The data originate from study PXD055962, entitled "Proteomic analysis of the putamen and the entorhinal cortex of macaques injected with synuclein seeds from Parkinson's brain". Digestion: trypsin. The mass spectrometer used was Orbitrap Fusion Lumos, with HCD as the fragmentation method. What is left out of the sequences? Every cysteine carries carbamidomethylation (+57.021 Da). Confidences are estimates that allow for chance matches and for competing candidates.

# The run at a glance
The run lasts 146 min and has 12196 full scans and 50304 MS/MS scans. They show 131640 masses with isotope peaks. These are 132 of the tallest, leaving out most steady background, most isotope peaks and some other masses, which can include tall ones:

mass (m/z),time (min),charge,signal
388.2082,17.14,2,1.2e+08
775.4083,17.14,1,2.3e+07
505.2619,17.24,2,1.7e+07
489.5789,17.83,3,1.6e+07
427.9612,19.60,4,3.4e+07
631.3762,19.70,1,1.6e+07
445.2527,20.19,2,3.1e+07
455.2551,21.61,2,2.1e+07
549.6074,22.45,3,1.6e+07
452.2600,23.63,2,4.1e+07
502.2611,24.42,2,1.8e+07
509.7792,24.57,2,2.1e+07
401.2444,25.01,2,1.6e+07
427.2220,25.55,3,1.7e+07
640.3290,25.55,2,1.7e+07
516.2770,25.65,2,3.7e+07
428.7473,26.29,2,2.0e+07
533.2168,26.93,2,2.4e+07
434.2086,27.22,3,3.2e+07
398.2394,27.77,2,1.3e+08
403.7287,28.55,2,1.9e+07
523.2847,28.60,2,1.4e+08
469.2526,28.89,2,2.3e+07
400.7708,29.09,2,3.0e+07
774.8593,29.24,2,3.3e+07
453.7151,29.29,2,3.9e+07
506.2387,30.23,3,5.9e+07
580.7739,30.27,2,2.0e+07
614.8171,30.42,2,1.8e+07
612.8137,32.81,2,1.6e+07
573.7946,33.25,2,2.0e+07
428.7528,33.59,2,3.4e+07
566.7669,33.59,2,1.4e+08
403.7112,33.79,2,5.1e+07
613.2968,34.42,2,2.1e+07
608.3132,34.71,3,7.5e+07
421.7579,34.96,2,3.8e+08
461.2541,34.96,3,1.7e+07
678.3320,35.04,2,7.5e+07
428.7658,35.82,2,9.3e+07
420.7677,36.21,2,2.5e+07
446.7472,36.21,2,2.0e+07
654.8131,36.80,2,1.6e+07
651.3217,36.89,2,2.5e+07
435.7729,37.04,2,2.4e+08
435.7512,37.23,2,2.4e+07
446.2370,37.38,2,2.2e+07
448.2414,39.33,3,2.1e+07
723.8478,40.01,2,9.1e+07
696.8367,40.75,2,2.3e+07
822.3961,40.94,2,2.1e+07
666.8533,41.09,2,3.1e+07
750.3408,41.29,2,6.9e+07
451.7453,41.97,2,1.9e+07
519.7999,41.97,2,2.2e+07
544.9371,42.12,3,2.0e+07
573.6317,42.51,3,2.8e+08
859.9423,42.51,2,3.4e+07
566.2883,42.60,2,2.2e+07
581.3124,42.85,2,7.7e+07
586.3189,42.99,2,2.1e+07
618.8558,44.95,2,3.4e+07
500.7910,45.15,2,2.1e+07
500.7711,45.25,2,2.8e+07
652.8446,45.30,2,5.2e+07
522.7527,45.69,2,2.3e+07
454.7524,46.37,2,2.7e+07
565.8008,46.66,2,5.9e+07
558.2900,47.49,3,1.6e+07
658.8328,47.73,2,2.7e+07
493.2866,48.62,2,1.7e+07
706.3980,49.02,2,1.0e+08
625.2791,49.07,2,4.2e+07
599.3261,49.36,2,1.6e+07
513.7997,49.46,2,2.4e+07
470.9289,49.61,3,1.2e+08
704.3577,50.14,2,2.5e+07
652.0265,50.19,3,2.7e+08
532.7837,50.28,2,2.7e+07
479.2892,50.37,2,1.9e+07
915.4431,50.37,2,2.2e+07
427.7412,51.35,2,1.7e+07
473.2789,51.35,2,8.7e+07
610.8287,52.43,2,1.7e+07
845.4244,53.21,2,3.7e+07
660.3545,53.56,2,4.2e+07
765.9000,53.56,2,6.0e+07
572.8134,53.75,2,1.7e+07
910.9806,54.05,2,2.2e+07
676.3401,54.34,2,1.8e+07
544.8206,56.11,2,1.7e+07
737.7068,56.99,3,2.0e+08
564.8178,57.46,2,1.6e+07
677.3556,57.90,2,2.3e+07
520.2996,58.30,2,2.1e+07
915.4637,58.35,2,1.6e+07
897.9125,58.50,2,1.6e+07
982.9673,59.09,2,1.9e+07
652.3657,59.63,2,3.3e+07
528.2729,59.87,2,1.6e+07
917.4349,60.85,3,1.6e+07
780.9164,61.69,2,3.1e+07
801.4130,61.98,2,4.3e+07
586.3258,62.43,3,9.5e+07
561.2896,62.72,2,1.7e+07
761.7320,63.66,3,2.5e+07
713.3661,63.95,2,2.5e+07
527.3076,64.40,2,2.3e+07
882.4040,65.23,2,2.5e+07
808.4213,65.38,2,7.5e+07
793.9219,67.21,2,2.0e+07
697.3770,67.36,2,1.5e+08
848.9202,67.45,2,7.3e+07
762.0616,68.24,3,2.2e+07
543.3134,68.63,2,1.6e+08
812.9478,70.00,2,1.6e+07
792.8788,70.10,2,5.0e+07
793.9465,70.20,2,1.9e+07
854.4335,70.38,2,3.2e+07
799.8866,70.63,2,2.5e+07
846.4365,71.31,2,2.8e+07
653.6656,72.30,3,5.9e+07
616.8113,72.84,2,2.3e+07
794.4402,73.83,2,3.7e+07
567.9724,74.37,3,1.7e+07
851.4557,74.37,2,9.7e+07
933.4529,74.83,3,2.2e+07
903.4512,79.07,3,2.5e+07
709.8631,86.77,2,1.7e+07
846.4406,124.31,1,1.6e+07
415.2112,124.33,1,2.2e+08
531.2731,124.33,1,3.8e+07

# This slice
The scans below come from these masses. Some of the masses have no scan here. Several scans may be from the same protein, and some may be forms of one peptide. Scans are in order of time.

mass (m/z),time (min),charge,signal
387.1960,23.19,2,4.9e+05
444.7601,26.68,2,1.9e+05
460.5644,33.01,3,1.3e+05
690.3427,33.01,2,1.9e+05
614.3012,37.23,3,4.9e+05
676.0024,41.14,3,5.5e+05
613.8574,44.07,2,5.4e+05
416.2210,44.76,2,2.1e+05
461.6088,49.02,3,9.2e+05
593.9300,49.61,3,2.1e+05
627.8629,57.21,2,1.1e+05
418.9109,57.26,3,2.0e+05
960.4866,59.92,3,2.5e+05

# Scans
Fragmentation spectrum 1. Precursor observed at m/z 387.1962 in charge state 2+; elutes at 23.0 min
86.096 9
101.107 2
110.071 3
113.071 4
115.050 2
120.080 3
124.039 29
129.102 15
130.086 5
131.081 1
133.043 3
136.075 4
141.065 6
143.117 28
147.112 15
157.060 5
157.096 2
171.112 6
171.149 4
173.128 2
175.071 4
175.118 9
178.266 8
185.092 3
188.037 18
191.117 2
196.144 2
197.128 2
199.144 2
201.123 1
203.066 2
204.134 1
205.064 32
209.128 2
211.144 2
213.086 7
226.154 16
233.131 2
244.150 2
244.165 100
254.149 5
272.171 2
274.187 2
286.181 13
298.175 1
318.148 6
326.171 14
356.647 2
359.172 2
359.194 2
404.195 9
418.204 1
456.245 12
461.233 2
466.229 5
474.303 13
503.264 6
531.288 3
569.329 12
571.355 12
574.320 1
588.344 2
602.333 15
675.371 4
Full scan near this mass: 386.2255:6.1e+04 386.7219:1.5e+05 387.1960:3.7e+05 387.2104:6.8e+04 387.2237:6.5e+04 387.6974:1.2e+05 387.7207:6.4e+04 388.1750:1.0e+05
Explained peaks: 147.112 = y1+ +K, 244.165 = y2+ +P, 359.194 = y3+ +D, 456.245 = y4+ +P, 569.329 = y5+ +L, 205.064 = b2+ +GM(ox), 318.148 = b3+ +L, 129.102 = y1-H2O+, 130.086 = y1-NH3+, 226.154 = y2-H2O+, 141.065 = b2-CH4SO+, 254.149 = b3-CH4SO+, 466.229 = b5-CH4SO+, 326.171 = internal-LPD, 86.096 = immonium L/I, 101.107 = immonium K
Candidate peptides:
#1 GM(ox)LPDPK 0.99
Protein: ADP/ATP translocase (A0A096MZH6, Papio anubis)

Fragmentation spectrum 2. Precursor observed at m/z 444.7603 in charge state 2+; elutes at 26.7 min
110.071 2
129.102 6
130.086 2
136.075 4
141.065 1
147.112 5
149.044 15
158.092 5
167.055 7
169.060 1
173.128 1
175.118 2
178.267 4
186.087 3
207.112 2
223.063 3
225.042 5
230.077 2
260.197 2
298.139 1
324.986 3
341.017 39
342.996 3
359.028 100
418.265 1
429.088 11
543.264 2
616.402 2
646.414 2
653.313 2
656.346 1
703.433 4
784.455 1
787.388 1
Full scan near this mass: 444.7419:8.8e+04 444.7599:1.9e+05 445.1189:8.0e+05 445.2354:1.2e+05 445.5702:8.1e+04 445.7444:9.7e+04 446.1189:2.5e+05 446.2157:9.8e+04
Explained peaks: 147.112 = y1+ +K, 260.197 = y2+ +L, 616.402 = y6+, 703.433 = y7+ +S, 186.087 = b2+ +NA, 129.102 = y1-H2O+, 130.086 = y1-NH3+, 169.060 = b2-NH3+, 158.092 = a2+
Candidate peptides:
#1 NASGSVILK 0.90
Protein: MAGUK p55 scaffold protein 2 (MPP2, A0A096P5Y8, Papio anubis)

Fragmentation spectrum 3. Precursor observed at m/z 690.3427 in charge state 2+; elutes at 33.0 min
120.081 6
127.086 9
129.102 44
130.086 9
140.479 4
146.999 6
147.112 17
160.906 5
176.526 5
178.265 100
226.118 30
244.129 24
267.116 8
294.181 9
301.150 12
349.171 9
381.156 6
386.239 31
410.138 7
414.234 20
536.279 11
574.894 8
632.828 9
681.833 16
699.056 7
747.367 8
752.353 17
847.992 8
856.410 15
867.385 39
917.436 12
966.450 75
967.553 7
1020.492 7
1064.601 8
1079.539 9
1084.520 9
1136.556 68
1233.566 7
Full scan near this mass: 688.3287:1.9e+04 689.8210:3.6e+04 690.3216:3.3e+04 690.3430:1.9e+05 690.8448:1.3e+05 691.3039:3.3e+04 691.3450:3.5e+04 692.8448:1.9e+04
Explained peaks: 147.112 = y1+ +K, 294.181 = y2+ +F, 536.279 = y5+ +GNA, 752.353 = y7+ +SE, 867.385 = y8+ +D, 966.450 = y9+ +V, 1079.539 = y10+ +I, 1136.556 = y11+ +G, 632.828 = y12++ +K, 244.129 = b2+ +DK, 301.150 = b3+ +G, 414.234 = b4+ +I, 1233.566 = b12+, 129.102 = y1-H2O+, 130.086 = y1-NH3+, 226.118 = b2-H2O+, 386.239 = a4+, 681.833 = precursor-NH3++, 120.081 = immonium F
Candidate peptides:
#1 DKGIVDSEGNAFK 0.99
Protein: Reticulon (RTN3, A0A2I3LIZ9, Papio anubis)

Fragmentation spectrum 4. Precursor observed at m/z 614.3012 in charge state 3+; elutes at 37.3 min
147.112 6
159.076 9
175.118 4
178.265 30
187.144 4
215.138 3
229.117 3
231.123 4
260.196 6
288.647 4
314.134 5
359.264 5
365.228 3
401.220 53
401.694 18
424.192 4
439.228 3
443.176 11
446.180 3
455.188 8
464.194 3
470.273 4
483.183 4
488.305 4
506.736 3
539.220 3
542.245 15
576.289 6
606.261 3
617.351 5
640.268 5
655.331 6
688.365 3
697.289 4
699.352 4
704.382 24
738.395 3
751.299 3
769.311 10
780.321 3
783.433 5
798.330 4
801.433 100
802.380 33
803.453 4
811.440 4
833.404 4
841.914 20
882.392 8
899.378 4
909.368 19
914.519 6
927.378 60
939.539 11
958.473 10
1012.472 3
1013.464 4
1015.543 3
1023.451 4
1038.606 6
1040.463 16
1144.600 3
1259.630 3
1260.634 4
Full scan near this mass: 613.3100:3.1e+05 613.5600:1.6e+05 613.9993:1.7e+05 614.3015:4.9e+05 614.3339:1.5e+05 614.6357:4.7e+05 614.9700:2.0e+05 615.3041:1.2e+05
Explained peaks: 147.112 = y1+ +K, 260.196 = y2+ +L, 359.264 = y3+ +V, 488.305 = y4+ +E, 617.351 = y5+ +E, 704.382 = y6+ +S, 801.433 = y7+ +P, 401.220 = y7++, 914.519 = y8+ +L, 1144.600 = y10+ +TE, 1259.630 = y11+ +D, 841.914 = y15++, 159.076 = b2+ +SA, 697.289 = b7+, 798.330 = b8+ +T, 927.378 = b9+ +E, 464.194 = b9++, 1040.463 = b10+ +L, 833.404 = y15-NH3++, 780.321 = b8-H2O+, 909.368 = b9-H2O+, 455.188 = b9-H2O++, 899.378 = a9+, 1012.472 = a10+, 229.117 = internal-EV, 314.134 = internal-PSE, 424.192 = internal-SAQH, 443.176 = internal-PSEE, 483.183 = internal-HDTE, 542.245 = internal-PSEEV, 655.331 = internal-PSEEVL, 1260.634 = y11+ isotope
Candidate peptides:
#1 SASAQHDTELPSEEVLK 0.99
Protein: Reticulon (RTN3, A0A2I3LIZ9, Papio anubis)

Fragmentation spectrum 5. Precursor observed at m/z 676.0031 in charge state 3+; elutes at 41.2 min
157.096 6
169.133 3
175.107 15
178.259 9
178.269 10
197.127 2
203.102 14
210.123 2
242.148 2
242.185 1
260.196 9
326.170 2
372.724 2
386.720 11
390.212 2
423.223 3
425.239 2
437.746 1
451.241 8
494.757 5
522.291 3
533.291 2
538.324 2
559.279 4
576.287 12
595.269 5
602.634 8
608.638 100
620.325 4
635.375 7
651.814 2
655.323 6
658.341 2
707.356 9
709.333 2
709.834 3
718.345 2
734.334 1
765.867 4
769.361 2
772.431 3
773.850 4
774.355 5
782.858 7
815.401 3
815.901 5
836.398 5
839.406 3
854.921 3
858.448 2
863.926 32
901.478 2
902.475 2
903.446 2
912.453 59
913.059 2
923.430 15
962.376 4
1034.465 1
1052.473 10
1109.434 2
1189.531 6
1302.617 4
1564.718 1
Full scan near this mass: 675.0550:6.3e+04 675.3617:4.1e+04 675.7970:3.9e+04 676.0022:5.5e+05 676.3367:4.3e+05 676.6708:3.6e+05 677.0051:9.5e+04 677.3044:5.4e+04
Explained peaks: 260.196 = y2+ +IK, 533.291 = y5+ +GSE, 620.325 = y6+ +S, 707.356 = y7+ +S, 836.398 = y8+ +E, 923.430 = y9+ +S, 1052.473 = y10+ +E, 1189.531 = y11+ +H, 595.269 = y11++, 1302.617 = y12+ +L, 651.814 = y12++, 765.867 = y14++ +EV, 815.401 = y15++ +V, 863.926 = y16++ +P, 576.287 = y16+++, 912.453 = y17++ +P, 608.638 = y17+++, 203.102 = b2+ +TT, 242.185 = y2-H2O+, 1034.465 = y10-H2O+, 854.921 = y16-H2O++, 903.446 = y17-H2O++, 175.107 = a2+, 169.133 = internal-PV-CO, 197.127 = internal-PV, 326.170 = internal-PVE, 423.223 = internal-PPVE, 425.239 = internal-PVEV, 522.291 = internal-PPVEV, 538.324 = internal-PVEVL, 635.375 = internal-PPVEVL, 815.901 = y15++ isotope
Candidate peptides:
#1 TTPPVEVLHESESSGSEIK 0.99
Protein: Reticulon (RTN3, A0A2I3LIZ9, Papio anubis)

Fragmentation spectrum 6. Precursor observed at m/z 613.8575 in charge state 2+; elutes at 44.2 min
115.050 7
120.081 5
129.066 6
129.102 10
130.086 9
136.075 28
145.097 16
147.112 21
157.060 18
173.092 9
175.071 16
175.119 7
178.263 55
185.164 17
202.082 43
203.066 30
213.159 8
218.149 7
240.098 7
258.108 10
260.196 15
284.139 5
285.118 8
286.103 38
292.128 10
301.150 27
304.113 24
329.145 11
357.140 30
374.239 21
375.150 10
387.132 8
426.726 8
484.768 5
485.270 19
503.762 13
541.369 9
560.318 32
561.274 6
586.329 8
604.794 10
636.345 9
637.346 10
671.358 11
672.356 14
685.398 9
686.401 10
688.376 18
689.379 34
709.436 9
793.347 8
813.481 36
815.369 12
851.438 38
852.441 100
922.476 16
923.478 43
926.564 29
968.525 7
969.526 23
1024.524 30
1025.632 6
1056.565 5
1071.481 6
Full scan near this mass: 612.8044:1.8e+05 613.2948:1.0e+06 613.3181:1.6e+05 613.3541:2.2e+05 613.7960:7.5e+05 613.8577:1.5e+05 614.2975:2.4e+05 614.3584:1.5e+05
Explained peaks: 147.112 = y1+ +K, 218.149 = y2+ +A, 541.369 = y5+ +PIL, 813.481 = y8+ +GSQ, 926.564 = y9+ +L, 1025.632 = y10+ +V, 202.082 = b2+ +SN, 301.150 = b3+ +V, 129.102 = y1-H2O+, 130.086 = y1-NH3+
Candidate peptides:
#1 SNVLGSQPILAK 0.99
Protein: Reticulon (RTN3, A0A2I3LIZ9, Papio anubis)
Probable second peptide in the scan: SDTAYQWNLK, charge 2, m/z 613.29; its peaks: 203.066 = b2+, 260.196 = y2+, 304.113 = b3+, 374.239 = y3+, 375.150 = b4+, 560.318 = y4+, 688.376 = y5+, 851.438 = y6+, 922.476 = y7+

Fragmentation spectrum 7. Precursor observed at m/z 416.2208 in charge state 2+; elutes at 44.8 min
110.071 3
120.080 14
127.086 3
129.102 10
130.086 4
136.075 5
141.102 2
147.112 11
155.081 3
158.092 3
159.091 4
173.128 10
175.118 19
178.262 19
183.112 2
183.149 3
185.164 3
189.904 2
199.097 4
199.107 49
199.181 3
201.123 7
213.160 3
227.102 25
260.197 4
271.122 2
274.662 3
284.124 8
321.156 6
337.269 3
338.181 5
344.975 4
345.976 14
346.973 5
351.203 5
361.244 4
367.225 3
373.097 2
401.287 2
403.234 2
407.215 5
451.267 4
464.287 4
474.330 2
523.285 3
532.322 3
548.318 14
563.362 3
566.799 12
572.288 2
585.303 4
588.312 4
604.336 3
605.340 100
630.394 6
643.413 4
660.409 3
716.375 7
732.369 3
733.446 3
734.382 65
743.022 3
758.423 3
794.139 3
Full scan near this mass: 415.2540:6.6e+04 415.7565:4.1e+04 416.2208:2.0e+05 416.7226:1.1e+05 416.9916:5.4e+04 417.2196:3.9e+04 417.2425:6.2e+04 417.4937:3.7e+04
Explained peaks: 175.118 = y1+ +R, 338.181 = y2+ +Y, 451.267 = y3+ +L, 548.318 = y4+ +P, 274.662 = y4++, 605.340 = y5+ +G, 734.382 = y6+ +E, 227.102 = b2+ +PE, 284.124 = b3+ +G, 158.092 = y1-NH3+, 321.156 = y2-NH3+, 588.312 = y5-NH3+, 716.375 = y6-H2O+, 199.107 = a2+, 407.215 = precursor-H2O++, 127.086 = internal-GP-CO, 155.081 = internal-GP, 136.075 = immonium Y
Candidate peptides:
#1 PEGPLYR 0.99
Protein: Immunoglobulin superfamily member 8 (IGSF8, A0A8I5N8E1, Papio anubis)

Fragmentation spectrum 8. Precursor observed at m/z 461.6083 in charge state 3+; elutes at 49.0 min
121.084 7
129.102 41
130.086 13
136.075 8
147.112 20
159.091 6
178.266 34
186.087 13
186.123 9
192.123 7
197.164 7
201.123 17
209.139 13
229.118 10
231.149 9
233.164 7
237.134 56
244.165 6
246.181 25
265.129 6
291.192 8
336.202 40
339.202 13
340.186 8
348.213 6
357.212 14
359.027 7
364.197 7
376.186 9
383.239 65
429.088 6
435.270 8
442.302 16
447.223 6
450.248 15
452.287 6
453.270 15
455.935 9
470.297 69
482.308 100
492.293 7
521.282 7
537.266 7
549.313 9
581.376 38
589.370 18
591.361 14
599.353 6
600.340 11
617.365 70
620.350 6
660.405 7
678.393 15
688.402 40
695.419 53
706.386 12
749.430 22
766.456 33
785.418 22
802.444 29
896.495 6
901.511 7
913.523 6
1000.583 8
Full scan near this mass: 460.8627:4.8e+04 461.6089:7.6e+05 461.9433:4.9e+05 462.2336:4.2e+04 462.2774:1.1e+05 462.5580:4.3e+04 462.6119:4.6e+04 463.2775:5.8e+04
Explained peaks: 147.112 = y1+ +K, 246.181 = y2+ +V, 383.239 = y3+ +H, 192.123 = y3++, 482.308 = y4+ +V, 581.376 = y5+ +V, 291.192 = y5++, 695.419 = y6+ +N, 348.213 = y6++, 766.456 = y7+ +A, 913.523 = y8+ +F, 357.212 = b3+ +KLD, 470.297 = b4+ +L, 617.365 = b5+ +F, 688.402 = b6+ +A, 802.444 = b7+ +N, 901.511 = b8+ +V, 1000.583 = b9+ +V, 129.102 = y1-H2O+, 130.086 = y1-NH3+, 678.393 = y6-NH3+, 749.430 = y7-NH3+, 896.495 = y8-NH3+, 339.202 = b3-H2O+, 340.186 = b3-NH3+, 452.287 = b4-H2O+, 453.270 = b4-NH3+, 599.353 = b5-H2O+, 600.340 = b5-NH3+, 785.418 = b7-NH3+, 442.302 = a4+, 589.370 = a5+, 660.405 = a6+, 455.935 = precursor-NH3+++, 186.087 = internal-AN, 201.123 = internal-LD-CO, 209.139 = internal-VH-CO, 229.118 = internal-LD, 237.134 = internal-VH, 336.202 = internal-VVH, 376.186 = internal-DLF, 435.270 = internal-VVHV, 447.223 = internal-DLFA, 450.248 = internal-NVVH
Candidate peptides:
#1 KLDLFANVVHVK 0.99
Protein: Isocitrate dehydrogenase [NAD] subunit, mitochondrial (IDH3B, A0A2I3MNR4, Papio anubis)

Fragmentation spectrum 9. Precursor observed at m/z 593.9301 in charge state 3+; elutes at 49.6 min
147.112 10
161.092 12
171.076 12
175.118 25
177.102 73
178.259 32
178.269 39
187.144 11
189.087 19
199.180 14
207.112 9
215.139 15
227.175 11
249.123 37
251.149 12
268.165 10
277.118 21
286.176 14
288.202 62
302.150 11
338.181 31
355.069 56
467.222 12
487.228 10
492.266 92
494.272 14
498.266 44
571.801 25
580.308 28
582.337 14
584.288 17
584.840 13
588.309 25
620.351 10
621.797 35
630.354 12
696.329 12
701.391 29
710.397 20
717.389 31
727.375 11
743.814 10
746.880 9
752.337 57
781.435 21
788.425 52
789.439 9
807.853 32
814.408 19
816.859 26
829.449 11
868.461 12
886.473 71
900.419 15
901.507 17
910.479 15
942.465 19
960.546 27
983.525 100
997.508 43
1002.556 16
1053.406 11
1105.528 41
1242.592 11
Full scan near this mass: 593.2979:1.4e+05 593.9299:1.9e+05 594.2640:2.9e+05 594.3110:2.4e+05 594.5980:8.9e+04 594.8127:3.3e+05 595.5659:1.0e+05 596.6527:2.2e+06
Explained peaks: 175.118 = y1+ +R, 338.181 = y2+ +Y, 467.222 = y3+ +E, 580.308 = y4+ +L, 727.375 = y5+ +F, 814.408 = y6+ +S, 942.465 = y7+ +Q, 1105.528 = y8+ +Y, 1242.592 = y9+ +H, 621.797 = y9++, 752.337 = y11++ +CT, 816.859 = y12++ +E, 277.118 = b2+ +FE, 1053.406 = b8+, 807.853 = y12-H2O++, 249.123 = a2+
Candidate peptides:
#1 FECTHYQSFLEYR 0.99
Protein: Catechol O-methyltransferase (COMT, A0A096NUJ8, Papio anubis)
Probable second peptide in the scan: IATLASGLEVGR, charge 2, m/z 593.84; its peaks: 286.176 = b3+, 630.354 = y6+, 717.389 = y7+, 788.425 = y8+, 901.507 = y9+, 1002.556 = y10+

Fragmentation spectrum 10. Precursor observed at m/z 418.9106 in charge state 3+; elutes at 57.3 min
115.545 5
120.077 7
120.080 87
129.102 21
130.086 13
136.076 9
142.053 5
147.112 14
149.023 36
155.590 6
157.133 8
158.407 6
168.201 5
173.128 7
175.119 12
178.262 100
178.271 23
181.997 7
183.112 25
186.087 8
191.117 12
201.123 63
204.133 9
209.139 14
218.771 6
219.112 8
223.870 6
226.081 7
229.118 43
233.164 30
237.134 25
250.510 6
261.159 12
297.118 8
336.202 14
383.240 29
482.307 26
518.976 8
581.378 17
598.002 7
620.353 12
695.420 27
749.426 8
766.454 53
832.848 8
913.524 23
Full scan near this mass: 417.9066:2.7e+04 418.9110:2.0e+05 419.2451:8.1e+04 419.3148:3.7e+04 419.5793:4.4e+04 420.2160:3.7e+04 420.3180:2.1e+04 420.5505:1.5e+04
Compared with scan 8, this peptide measures about 128.09 Da lighter. Recurring here: that scan's y1+, y3+, y4+, y5+, y6+, y7+ and y8+. Moved by the same mass: scan 8's b3+ to 229.118 (b2+ here).
Explained peaks: 147.112 = y1+ +K, 383.240 = y3+ +HV, 482.307 = y4+ +V, 581.378 = y5+ +V, 695.420 = y6+ +N, 766.454 = y7+ +A, 913.524 = y8+ +F, 229.118 = b2+ +LD, 129.102 = y1-H2O+, 130.086 = y1-NH3+, 749.426 = y7-NH3+, 201.123 = a2+, 186.087 = internal-AN, 191.117 = internal-FA-CO, 209.139 = internal-VH-CO, 219.112 = internal-FA, 233.164 = internal-LF-CO, 237.134 = internal-VH, 261.159 = internal-LF, 336.202 = internal-VVH, 120.080 = immonium F
Candidate peptides:
#1 LDLFANVVHVK 0.99
Protein: Isocitrate dehydrogenase [NAD] subunit, mitochondrial (IDH3B, A0A2I3MNR4, Papio anubis)

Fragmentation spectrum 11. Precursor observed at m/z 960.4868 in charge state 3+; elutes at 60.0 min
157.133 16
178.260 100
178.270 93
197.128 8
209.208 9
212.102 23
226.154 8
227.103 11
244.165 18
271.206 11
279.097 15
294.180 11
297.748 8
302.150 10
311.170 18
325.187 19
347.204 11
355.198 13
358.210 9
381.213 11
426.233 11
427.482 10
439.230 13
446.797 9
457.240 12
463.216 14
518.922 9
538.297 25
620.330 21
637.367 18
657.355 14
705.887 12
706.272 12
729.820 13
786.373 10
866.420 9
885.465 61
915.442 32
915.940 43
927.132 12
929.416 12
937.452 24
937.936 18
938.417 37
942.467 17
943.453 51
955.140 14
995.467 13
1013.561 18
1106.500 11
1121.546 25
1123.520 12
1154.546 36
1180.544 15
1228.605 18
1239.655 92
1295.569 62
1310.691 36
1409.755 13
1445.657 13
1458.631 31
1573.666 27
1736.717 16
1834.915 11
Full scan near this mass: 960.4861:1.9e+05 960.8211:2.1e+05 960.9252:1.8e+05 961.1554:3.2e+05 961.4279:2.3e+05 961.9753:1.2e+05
Explained peaks: 244.165 = y2+ +PK, 358.210 = y3+ +N, 885.465 = y8+, 1013.561 = y9+ +K, 1239.655 = y11+ +PE, 620.330 = y11++, 1310.691 = y12+ +A, 1409.755 = y13+ +V, 1121.546 = y20++, 927.132 = y25+++, 197.128 = b2+ +VP, 311.170 = b3+ +N, 538.297 = b5+ +IN, 637.367 = b6+ +V, 1154.546 = b10+, 226.154 = y2-H2O+, 325.187 = internal-PNI, 355.198 = internal-PEK, 426.233 = internal-APEK, 439.230 = internal-PNIN
Candidate peptides:
#1 VPNINVCLEDVSEVAPEKPVTTENPK with an M+1 precursor 0.90
Protein: Reticulon (RTN3, A0A2I3LIZ9, Papio anubis)

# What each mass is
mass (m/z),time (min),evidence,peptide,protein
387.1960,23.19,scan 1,GM(ox)LPDPK,ADP/ATP translocase (A0A096MZH6)
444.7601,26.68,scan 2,NASGSVILK,MPP2
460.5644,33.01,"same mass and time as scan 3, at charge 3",DKGIVDSEGNAFK,RTN3
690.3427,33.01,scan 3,DKGIVDSEGNAFK,RTN3
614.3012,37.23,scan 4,SASAQHDTELPSEEVLK,RTN3
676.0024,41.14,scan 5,TTPPVEVLHESESSGSEIK,RTN3
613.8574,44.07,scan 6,SNVLGSQPILAK,RTN3
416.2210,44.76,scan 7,PEGPLYR,IGSF8
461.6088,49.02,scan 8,KLDLFANVVHVK,IDH3B
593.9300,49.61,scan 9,FECTHYQSFLEYR,COMT
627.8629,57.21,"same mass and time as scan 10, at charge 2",LDLFANVVHVK,IDH3B
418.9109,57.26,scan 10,LDLFANVVHVK,IDH3B
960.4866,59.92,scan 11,VPNINVCLEDVSEVAPEKPVTTENPK with an M+1 precursor,RTN3

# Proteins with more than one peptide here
- Scans 3, 4, 5, 6 and 11: 5 peptides of Reticulon (RTN3, A0A2I3LIZ9, Papio anubis). These scans cover residues 105-116, 583-608, 661-673, 684-702 and 757-773 of its 1030 residues.
- Scans 8 and 10: 2 peptides of Isocitrate dehydrogenase [NAD] subunit, mitochondrial (IDH3B, A0A2I3MNR4, Papio anubis). These scans cover residues 135-146 of its 385 residues.